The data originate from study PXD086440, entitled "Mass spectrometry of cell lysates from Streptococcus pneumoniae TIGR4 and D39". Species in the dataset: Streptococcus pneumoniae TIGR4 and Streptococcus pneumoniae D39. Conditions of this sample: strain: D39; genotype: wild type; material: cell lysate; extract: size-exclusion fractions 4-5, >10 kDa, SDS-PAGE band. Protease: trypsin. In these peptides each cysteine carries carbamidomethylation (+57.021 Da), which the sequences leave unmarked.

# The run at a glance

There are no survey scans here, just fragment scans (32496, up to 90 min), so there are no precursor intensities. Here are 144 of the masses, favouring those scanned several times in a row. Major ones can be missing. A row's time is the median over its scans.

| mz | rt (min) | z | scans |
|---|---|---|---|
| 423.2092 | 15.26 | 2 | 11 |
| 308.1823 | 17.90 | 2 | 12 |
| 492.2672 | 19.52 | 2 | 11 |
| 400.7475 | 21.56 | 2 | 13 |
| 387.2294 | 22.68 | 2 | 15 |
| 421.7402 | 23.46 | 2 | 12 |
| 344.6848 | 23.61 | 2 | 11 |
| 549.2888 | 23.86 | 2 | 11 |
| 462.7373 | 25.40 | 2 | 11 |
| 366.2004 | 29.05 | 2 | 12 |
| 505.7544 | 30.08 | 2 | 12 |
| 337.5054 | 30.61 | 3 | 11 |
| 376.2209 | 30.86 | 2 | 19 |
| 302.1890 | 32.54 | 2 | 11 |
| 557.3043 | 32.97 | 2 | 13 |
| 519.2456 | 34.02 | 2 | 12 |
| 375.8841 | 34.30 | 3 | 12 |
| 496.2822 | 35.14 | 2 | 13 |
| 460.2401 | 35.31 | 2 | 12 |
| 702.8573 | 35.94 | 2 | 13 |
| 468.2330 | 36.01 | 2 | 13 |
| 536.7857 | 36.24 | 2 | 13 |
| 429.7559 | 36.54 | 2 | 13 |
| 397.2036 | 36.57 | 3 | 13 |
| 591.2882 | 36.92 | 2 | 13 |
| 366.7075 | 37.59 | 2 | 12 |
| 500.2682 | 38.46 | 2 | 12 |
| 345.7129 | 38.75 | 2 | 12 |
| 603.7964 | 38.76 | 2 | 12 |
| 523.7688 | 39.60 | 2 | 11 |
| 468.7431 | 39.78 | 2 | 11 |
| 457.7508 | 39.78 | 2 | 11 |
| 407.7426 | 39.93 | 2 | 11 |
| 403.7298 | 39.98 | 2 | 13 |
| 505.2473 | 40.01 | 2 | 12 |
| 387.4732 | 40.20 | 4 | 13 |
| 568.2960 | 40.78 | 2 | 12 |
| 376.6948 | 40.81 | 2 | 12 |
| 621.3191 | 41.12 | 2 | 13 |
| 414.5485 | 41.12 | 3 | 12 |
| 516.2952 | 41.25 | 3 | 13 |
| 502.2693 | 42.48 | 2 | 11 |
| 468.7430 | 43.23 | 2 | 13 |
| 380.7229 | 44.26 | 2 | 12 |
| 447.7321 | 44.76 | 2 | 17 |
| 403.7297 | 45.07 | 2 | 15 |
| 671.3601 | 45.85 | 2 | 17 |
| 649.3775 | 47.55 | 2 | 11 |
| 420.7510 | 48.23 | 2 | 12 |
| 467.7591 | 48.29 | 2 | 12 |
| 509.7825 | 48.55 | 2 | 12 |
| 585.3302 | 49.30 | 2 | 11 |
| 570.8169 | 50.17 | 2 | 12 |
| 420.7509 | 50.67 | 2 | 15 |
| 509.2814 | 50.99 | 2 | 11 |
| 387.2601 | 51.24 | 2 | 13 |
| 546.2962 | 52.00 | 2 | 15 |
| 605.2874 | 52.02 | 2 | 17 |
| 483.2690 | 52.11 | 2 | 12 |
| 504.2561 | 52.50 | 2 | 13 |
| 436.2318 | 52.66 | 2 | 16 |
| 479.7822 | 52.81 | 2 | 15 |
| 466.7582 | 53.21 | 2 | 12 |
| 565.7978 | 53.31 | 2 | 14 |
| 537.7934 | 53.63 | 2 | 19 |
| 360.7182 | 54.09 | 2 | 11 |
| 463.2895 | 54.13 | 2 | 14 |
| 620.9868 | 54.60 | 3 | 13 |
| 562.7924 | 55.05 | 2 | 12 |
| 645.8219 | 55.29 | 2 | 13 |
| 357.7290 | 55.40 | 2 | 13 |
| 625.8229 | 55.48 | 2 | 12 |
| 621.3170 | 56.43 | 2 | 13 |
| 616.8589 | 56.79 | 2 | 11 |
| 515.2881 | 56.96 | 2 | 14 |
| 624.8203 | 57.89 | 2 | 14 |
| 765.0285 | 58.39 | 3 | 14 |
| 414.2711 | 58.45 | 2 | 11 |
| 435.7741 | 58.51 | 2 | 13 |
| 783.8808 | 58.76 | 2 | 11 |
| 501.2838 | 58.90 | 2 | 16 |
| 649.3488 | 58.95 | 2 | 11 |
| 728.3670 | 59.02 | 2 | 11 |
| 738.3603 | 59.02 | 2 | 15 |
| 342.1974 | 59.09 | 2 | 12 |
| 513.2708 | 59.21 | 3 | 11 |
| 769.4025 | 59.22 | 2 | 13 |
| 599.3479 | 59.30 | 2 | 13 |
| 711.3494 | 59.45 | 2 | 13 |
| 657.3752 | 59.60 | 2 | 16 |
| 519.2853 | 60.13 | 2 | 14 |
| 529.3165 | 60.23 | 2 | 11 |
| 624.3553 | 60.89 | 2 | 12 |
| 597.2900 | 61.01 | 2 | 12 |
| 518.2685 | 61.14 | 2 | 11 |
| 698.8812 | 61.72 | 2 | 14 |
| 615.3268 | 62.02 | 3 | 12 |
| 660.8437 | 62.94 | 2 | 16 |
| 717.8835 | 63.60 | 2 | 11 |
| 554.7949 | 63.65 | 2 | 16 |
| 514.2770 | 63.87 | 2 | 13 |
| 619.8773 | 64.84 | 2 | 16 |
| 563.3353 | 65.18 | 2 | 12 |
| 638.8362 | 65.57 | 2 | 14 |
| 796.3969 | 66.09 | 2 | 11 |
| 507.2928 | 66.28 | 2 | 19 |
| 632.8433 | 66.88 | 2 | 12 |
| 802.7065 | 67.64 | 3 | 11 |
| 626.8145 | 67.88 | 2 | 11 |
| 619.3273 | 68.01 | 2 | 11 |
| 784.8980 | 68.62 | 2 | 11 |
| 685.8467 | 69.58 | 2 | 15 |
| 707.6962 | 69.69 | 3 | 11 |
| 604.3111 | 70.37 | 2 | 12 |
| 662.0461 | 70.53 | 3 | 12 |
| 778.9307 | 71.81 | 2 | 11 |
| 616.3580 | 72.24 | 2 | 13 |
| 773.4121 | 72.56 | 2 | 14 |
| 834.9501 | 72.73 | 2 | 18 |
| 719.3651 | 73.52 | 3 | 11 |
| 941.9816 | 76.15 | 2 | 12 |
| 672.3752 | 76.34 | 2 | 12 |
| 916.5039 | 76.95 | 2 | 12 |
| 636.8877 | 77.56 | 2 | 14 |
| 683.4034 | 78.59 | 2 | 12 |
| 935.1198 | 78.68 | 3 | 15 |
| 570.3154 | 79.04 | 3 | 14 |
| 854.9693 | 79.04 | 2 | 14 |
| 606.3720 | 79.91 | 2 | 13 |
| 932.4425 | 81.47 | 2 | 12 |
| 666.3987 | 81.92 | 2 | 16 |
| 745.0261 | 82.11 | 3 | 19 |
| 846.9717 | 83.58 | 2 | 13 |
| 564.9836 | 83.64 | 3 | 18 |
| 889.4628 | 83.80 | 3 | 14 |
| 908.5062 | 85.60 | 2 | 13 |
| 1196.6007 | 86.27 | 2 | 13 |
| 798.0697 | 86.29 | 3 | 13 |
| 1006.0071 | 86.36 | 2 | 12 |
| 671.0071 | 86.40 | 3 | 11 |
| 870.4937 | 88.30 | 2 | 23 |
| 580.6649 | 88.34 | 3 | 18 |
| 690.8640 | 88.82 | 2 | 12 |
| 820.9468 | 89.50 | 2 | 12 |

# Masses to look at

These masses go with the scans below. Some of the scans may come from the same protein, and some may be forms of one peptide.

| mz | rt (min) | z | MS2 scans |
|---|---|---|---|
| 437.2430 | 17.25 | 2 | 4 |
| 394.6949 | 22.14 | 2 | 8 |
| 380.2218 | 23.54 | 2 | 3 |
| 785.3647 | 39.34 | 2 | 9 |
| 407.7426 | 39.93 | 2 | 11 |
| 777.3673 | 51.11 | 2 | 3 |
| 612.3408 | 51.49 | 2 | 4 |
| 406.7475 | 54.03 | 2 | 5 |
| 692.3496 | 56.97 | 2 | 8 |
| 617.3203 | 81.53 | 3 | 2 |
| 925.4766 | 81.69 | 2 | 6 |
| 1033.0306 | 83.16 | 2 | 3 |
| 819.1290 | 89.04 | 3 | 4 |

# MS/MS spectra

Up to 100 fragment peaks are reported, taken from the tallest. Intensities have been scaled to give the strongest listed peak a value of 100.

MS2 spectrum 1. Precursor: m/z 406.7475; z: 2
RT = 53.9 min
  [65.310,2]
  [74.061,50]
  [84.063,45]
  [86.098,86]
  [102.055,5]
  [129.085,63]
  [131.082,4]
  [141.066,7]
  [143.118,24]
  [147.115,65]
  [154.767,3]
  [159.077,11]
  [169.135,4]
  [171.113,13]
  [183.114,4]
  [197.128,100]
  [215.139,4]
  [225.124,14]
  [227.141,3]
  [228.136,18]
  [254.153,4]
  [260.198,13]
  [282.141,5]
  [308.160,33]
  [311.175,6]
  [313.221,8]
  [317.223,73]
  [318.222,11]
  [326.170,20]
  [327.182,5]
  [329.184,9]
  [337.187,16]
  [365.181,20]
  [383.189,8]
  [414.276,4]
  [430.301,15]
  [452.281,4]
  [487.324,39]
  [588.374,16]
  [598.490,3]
Match: none found

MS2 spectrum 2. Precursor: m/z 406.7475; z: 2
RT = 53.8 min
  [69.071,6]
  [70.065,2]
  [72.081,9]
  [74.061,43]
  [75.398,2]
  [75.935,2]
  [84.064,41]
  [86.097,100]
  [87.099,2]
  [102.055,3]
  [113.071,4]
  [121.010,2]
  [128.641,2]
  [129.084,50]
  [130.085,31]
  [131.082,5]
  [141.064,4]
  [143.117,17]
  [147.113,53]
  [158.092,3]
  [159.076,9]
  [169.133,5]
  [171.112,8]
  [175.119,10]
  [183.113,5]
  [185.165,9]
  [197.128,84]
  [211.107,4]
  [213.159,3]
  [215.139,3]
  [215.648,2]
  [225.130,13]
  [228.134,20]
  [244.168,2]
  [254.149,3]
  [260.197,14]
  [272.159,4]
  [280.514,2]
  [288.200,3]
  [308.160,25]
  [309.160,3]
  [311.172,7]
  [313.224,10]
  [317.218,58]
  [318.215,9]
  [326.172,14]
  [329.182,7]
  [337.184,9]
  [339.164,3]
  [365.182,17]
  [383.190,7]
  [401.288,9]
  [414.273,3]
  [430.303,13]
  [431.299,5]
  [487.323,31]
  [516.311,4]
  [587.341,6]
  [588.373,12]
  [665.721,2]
Match: unassigned

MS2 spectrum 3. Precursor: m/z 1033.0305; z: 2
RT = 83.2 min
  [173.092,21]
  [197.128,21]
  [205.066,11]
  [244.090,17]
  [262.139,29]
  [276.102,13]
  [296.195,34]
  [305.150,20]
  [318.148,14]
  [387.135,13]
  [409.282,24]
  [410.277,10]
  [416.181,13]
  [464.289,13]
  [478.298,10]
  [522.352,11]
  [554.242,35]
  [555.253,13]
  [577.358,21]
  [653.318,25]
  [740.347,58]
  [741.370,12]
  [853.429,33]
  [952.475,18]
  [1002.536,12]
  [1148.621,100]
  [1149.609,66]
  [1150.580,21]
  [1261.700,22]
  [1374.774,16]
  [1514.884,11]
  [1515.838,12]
Match: TADQAGM[+15.9949]IIPVVISVYEDK, 0.99
Source protein: Large ribosomal subunit protein uL11 (rplK, Q04LP7)
Ions assigned: b2 (173.09), PV internal (197.13), GM[+15.9949] internal (205.07), DQ internal (244.09), y2 (262.14), AGM[+15.9949] internal (276.10), PVV internal (296.20), GM[+15.9949]I internal (318.15), IPVV internal (409.28), b4 (416.18), y4 (554.24), y5 (653.32), y6 (740.35), y7 (853.43), y10 (1148.62), y11 (1261.70), y12 (1374.77)

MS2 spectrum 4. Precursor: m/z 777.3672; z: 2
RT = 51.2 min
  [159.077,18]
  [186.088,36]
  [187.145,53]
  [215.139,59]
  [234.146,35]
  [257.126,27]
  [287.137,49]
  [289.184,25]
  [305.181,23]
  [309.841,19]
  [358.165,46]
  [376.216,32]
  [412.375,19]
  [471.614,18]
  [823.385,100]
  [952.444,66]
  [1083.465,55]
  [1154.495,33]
Match: ITGQAMEGGGFEAASK, 0.99
Source protein: a variant or close relative of NADP-dependent glyceraldehyde-3-phosphate dehydrogenase (gapN, A0A0H2UQ00)
Ions assigned: TG internal (159.08), a2 (187.15), b2 (215.14), y2 (234.15), y3 (305.18), y4 (376.22), y9 (823.39), y10 (952.44), y11 (1083.47), y12 (1154.50)

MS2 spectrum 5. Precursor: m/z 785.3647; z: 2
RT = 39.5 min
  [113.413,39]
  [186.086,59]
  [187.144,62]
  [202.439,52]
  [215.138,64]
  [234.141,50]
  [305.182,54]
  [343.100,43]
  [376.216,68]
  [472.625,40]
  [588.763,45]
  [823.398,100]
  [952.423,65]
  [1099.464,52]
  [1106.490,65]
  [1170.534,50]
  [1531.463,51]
Relative to scan 4, the neutral mass is about 15.99 Da heavier. Recurring here: that scan's b2, y2, y3, y4, y9 and y10. Shifted by that mass: scan 4's y11 to 1099.46.
Match: ITGQAM[+15.9949]EGGGFEAASK, 0.90
Source protein: a variant or close relative of NADP-dependent glyceraldehyde-3-phosphate dehydrogenase (gapN, A0A0H2UQ00)
Ions assigned: GQ internal (186.09), a2 (187.14), b2 (215.14), y2 (234.14), y3 (305.18), y4 (376.22), y9 (823.40), y10 (952.42), y11 (1099.46)

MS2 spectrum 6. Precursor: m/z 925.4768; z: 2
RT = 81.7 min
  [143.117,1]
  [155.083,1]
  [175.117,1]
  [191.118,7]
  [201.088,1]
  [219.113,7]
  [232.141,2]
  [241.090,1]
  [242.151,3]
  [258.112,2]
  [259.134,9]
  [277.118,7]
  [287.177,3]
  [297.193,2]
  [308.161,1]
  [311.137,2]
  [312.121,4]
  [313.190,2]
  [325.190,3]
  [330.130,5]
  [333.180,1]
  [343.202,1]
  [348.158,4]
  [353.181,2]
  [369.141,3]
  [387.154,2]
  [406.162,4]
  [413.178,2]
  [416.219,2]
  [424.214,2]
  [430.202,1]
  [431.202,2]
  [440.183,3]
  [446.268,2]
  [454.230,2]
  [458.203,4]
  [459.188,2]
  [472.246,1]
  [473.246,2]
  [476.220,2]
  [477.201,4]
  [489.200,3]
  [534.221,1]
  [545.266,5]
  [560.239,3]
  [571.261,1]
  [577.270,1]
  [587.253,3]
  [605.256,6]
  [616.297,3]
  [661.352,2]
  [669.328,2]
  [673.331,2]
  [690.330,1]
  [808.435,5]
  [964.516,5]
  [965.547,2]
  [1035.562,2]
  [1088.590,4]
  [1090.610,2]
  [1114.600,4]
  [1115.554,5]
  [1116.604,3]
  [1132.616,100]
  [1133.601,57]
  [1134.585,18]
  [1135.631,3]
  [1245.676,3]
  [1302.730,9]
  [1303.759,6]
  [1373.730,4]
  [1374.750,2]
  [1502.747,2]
Match: AFEEAGIPAGVFNTITGR, 0.99
Source protein: NADP-dependent glyceraldehyde-3-phosphate dehydrogenase (gapN, A0A0H2UQ00)
Ions assigned: y1 (175.12), a2 (191.12), EA internal (201.09), b2 (219.11), y2 (232.14), AGI internal (242.15), FE internal (277.12), EEA-H2O internal (312.12), PAGV internal (325.19), EEA internal (330.13), b3 (348.16), EEAG internal (387.15), FEE internal (406.16), y4 (446.27), b4-H2O (459.19), b4 (477.20), b6-H2O (587.25), b6 (605.26), y6 (661.35), y7 (808.44), y9 (964.52), y10 (1035.56), y11-H2O (1114.60), y11 (1132.62), y12 (1245.68), y13 (1302.73), y14 (1373.73)

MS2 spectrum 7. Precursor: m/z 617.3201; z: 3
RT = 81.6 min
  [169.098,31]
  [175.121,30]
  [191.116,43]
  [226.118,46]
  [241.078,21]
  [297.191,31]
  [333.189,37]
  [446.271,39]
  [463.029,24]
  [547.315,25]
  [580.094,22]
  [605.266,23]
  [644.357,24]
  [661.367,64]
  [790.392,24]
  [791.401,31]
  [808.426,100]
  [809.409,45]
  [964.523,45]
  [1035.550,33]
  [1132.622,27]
Same neutral mass as scan 6, in a different charge state and at about the same time. Shared peaks include that scan's b6, y1, y4, y6, y7, y9, y10 and y11.
Match: AFEEAGIPAGVFNTITGR, 0.99
Source protein: NADP-dependent glyceraldehyde-3-phosphate dehydrogenase (gapN, A0A0H2UQ00)
Ions assigned: PA internal (169.10), y1 (175.12), a2 (191.12), PAG internal (226.12), y3 (333.19), y4 (446.27), y5 (547.32), b6 (605.27), y6 (661.37), y7-NH3 (791.40), y7 (808.43), y9 (964.52), y10 (1035.55), y11 (1132.62)

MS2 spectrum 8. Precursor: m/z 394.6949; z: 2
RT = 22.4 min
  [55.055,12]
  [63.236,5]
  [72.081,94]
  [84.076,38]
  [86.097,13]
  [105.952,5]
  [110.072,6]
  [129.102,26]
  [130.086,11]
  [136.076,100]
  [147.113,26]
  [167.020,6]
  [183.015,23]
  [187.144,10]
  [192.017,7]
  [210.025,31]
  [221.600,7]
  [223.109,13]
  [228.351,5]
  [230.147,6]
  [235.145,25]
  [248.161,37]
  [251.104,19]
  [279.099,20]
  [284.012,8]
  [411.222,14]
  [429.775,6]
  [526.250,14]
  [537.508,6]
Match: unassigned

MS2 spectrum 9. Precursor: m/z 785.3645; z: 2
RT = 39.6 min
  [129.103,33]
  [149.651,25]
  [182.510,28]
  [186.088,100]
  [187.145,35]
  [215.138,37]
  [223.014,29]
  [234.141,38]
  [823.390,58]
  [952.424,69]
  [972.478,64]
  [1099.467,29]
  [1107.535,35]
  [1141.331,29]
Same precursor as scan 5 and at about the same time. Recurring here: scan 5's b2, y2, y9, y10 and y11.
Match: ITGQAM[+15.9949]EGGGFEAASK, 0.90
Source protein: a variant or close relative of NADP-dependent glyceraldehyde-3-phosphate dehydrogenase (gapN, A0A0H2UQ00)
Ions assigned: GQ internal (186.09), a2 (187.15), b2 (215.14), y2 (234.14), y9 (823.39), y10 (952.42), y11 (1099.47)

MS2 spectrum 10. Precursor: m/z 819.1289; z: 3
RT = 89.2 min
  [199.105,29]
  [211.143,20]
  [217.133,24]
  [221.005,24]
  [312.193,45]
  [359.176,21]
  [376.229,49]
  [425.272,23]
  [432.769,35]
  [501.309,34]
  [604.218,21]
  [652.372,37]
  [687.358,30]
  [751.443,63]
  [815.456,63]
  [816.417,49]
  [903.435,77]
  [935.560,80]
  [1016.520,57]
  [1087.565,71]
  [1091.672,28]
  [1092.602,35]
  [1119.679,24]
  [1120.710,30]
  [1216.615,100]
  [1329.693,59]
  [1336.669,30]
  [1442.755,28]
Match: REPVGIVLAIAPFNYPVNLSASK, 0.90
Source protein: NADP-dependent glyceraldehyde-3-phosphate dehydrogenase (gapN, A0A0H2UQ00)
Ions assigned: b7++ (376.23), b8++ (432.77), b6 (652.37), b7 (751.44), y8 (815.46), b9 (935.56), b11 (1119.68), y12 (1336.67)

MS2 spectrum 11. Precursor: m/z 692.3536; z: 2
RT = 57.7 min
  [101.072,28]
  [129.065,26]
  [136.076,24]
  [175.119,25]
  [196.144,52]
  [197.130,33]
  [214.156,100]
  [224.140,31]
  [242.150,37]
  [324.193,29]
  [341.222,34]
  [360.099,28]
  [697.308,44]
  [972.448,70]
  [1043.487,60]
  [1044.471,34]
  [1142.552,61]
Match: QIVAGAFSYSGQR, 0.90
Source protein: NADP-dependent glyceraldehyde-3-phosphate dehydrogenase (gapN, A0A0H2UQ00)
Ions assigned: a1 (101.07), AG internal (129.07), immonium Y (136.08), y1 (175.12), a2 (214.16), b2-H2O (224.14), b2 (242.15), b3-NH3 (324.19), b3 (341.22), y9 (972.45), y10 (1043.49), y11 (1142.55)

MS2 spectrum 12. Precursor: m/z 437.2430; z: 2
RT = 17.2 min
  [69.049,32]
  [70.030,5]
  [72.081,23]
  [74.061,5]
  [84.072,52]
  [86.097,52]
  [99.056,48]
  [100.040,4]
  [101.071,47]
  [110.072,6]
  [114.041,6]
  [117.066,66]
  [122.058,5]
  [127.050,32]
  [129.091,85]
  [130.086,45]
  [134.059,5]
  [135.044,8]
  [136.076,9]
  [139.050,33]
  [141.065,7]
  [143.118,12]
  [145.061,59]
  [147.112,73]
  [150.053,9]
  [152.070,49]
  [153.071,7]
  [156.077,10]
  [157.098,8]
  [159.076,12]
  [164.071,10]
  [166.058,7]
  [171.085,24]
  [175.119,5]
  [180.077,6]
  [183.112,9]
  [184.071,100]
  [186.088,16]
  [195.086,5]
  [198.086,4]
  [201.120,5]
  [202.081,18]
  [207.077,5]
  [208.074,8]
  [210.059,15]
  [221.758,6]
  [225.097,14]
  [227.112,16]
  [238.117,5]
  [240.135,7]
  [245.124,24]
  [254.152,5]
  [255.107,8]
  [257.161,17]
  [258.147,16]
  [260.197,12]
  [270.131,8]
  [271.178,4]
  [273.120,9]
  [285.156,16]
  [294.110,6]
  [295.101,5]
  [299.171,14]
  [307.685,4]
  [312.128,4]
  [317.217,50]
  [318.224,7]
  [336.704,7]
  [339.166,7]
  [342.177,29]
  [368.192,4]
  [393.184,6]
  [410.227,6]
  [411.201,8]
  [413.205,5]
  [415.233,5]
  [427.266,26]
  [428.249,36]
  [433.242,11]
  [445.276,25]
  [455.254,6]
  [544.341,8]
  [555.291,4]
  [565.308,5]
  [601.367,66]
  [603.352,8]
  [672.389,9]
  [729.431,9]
Match: GSGAGVQGIK, 0.99
Source protein: NADP-dependent glyceraldehyde-3-phosphate dehydrogenase (gapN, A0A0H2UQ00)
Ions assigned: immonium V (72.08), immonium L/I (86.10), immonium Q (101.07), a2 (117.07), b2-H2O (127.05), y1-NH3 (130.09), b2 (145.06), y1 (147.11), GV internal (157.10), b3-H2O (184.07), QG internal (186.09), b3 (202.08), a4 (245.12), b4-H2O (255.11), y2 (260.20), b4 (273.12), GVQ internal (285.16), QGI internal (299.17), b5-H2O (312.13), y3 (317.22), y7++ (336.70), GVQG internal (342.18), b6-H2O (411.20), y4-H2O (427.27), y4-NH3 (428.25), y4 (445.28), y5 (544.34), y6 (601.37), y8 (729.43)

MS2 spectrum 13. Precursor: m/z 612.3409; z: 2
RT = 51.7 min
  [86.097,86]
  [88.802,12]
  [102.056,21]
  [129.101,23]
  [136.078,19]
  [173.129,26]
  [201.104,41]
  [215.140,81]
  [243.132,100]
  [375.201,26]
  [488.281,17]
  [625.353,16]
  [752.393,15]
Match: LEVGTVHINNK, 0.90
Source protein: NADP-dependent glyceraldehyde-3-phosphate dehydrogenase (gapN, A0A0H2UQ00)
Ions assigned: immonium L/I (86.10), immonium E (102.06), y1-H2O (129.10), a2 (215.14), b2 (243.13), y3 (375.20), y4 (488.28), y5 (625.35)

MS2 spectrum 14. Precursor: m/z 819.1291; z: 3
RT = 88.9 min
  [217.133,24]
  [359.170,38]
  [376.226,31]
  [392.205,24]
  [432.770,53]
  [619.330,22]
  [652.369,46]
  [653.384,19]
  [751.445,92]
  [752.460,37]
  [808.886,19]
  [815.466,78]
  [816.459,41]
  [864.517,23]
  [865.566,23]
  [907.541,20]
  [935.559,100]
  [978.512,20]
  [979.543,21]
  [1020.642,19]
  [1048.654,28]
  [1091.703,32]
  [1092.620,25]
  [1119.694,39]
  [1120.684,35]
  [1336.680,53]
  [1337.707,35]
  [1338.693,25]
The same precursor as scan 10 and at about the same time. Recurring here: scan 10's b6, b7, b7++, b8++, b9, b11, y8 and y12.
Match: REPVGIVLAIAPFNYPVNLSASK, 0.90
Source protein: NADP-dependent glyceraldehyde-3-phosphate dehydrogenase (gapN, A0A0H2UQ00)
Ions assigned: PFN internal (359.17), b7++ (376.23), b8++ (432.77), y6 (619.33), b6 (652.37), b7 (751.45), y8 (815.47), b8 (864.52), b9 (935.56), y9 (978.51), b10 (1048.65), b11 (1119.69), y12 (1336.68)

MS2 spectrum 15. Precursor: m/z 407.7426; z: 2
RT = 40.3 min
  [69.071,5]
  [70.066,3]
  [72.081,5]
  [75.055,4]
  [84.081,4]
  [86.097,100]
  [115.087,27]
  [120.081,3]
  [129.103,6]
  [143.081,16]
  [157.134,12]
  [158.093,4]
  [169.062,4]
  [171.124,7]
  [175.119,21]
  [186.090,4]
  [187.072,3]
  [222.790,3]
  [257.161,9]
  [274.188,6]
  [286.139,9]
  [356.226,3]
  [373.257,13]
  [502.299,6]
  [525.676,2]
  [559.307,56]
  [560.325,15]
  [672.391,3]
Match: AAIGEVVR, 0.99
Source protein: NADP-dependent glyceraldehyde-3-phosphate dehydrogenase (gapN, A0A0H2UQ00)
Ions assigned: immonium V (72.08), immonium L/I (86.10), a2 (115.09), b2 (143.08), y1-NH3 (158.09), GE-H2O internal (169.06), y1 (175.12), GE internal (187.07), y2-NH3 (257.16), y2 (274.19), GEV internal (286.14), y3-NH3 (356.23), y3 (373.26), y4 (502.30)

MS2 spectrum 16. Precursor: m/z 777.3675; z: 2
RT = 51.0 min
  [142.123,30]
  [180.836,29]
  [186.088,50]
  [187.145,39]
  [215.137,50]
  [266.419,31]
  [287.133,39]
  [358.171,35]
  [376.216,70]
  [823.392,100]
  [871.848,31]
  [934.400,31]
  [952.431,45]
The same precursor as scan 4 and at about the same time. Recurring here: scan 4's b2, y4, y9 and y10.
Match: ITGQAMEGGGFEAASK, 0.90
Source protein: a variant or close relative of NADP-dependent glyceraldehyde-3-phosphate dehydrogenase (gapN, A0A0H2UQ00)
Ions assigned: GQ internal (186.09), a2 (187.15), b2 (215.14), TGQ internal (287.13), TGQA internal (358.17), y4 (376.22), y9 (823.39), y10 (952.43)

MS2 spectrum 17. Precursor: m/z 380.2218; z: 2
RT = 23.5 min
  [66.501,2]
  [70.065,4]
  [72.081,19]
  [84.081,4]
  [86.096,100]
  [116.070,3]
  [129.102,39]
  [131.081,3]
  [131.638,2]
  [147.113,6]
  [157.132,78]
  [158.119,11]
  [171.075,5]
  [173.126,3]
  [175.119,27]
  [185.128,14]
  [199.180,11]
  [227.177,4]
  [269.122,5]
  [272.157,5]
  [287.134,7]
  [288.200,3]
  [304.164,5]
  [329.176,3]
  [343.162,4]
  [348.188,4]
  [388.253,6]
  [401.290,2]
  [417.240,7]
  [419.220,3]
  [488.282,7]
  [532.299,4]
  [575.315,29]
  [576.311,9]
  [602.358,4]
Match: ALSAIER, 0.99
Source protein: a variant or close relative of NADP-dependent glyceraldehyde-3-phosphate dehydrogenase (gapN, A0A0H2UQ00)
Ions assigned: immonium L/I (86.10), a2 (157.13), y1 (175.12), b2 (185.13), b3 (272.16), y2-NH3 (287.13), y2 (304.16), y3 (417.24), y4 (488.28), y5 (575.32)

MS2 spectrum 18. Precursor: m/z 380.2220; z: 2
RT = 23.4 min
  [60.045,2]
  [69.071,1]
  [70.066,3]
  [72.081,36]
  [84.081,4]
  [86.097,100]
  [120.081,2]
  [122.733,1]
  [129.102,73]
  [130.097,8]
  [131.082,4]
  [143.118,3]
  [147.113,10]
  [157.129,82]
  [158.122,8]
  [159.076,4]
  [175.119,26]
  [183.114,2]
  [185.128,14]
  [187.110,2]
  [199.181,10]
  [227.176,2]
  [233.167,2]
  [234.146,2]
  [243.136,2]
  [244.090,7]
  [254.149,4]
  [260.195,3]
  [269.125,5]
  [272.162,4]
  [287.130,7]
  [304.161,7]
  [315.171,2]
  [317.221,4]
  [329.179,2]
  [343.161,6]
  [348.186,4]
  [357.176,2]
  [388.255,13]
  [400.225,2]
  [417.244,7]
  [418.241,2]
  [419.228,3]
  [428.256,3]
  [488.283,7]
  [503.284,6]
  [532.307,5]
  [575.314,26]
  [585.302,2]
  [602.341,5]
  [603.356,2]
Same precursor as scan 17 and at about the same time. Recurring here: scan 17's b2, b3, y1, y2, y3, y4 and y5.
Match: ALSAIER, 0.98
Source protein: a variant or close relative of NADP-dependent glyceraldehyde-3-phosphate dehydrogenase (gapN, A0A0H2UQ00)
Ions assigned: immonium S (60.05), immonium L/I (86.10), y1 (175.12), b2 (185.13), b3-H2O (254.15), b3 (272.16), y2 (304.16), y3 (417.24), y4 (488.28), y5 (575.31)

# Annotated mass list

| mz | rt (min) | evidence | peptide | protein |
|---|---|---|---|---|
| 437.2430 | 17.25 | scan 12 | GSGAGVQGIK | gapN |
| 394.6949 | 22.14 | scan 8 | unassigned | - |
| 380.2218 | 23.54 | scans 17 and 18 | ALSAIER | a variant or close relative of gapN |
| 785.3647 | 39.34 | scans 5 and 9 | ITGQAM[+15.9949]EGGGFEAASK | a variant or close relative of gapN |
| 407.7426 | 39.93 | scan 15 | AAIGEVVR | gapN |
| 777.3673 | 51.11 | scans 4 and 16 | ITGQAMEGGGFEAASK | a variant or close relative of gapN |
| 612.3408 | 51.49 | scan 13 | LEVGTVHINNK | gapN |
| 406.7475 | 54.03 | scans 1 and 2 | unassigned | - |
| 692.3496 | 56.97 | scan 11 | QIVAGAFSYSGQR | gapN |
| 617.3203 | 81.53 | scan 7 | AFEEAGIPAGVFNTITGR | gapN |
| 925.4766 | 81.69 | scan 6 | AFEEAGIPAGVFNTITGR | gapN |
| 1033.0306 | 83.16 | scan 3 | TADQAGM[+15.9949]IIPVVISVYEDK | rplK |
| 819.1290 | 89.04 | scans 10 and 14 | REPVGIVLAIAPFNYPVNLSASK | gapN |

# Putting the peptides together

- Scans 4, 5, 6, 7, 9, 10, 11, 12, 13, 14, 15, 16, 17 and 18: 8 peptides of NADP-dependent glyceraldehyde-3-phosphate dehydrogenase (gapN, A0A0H2UQ00) or of its close relatives.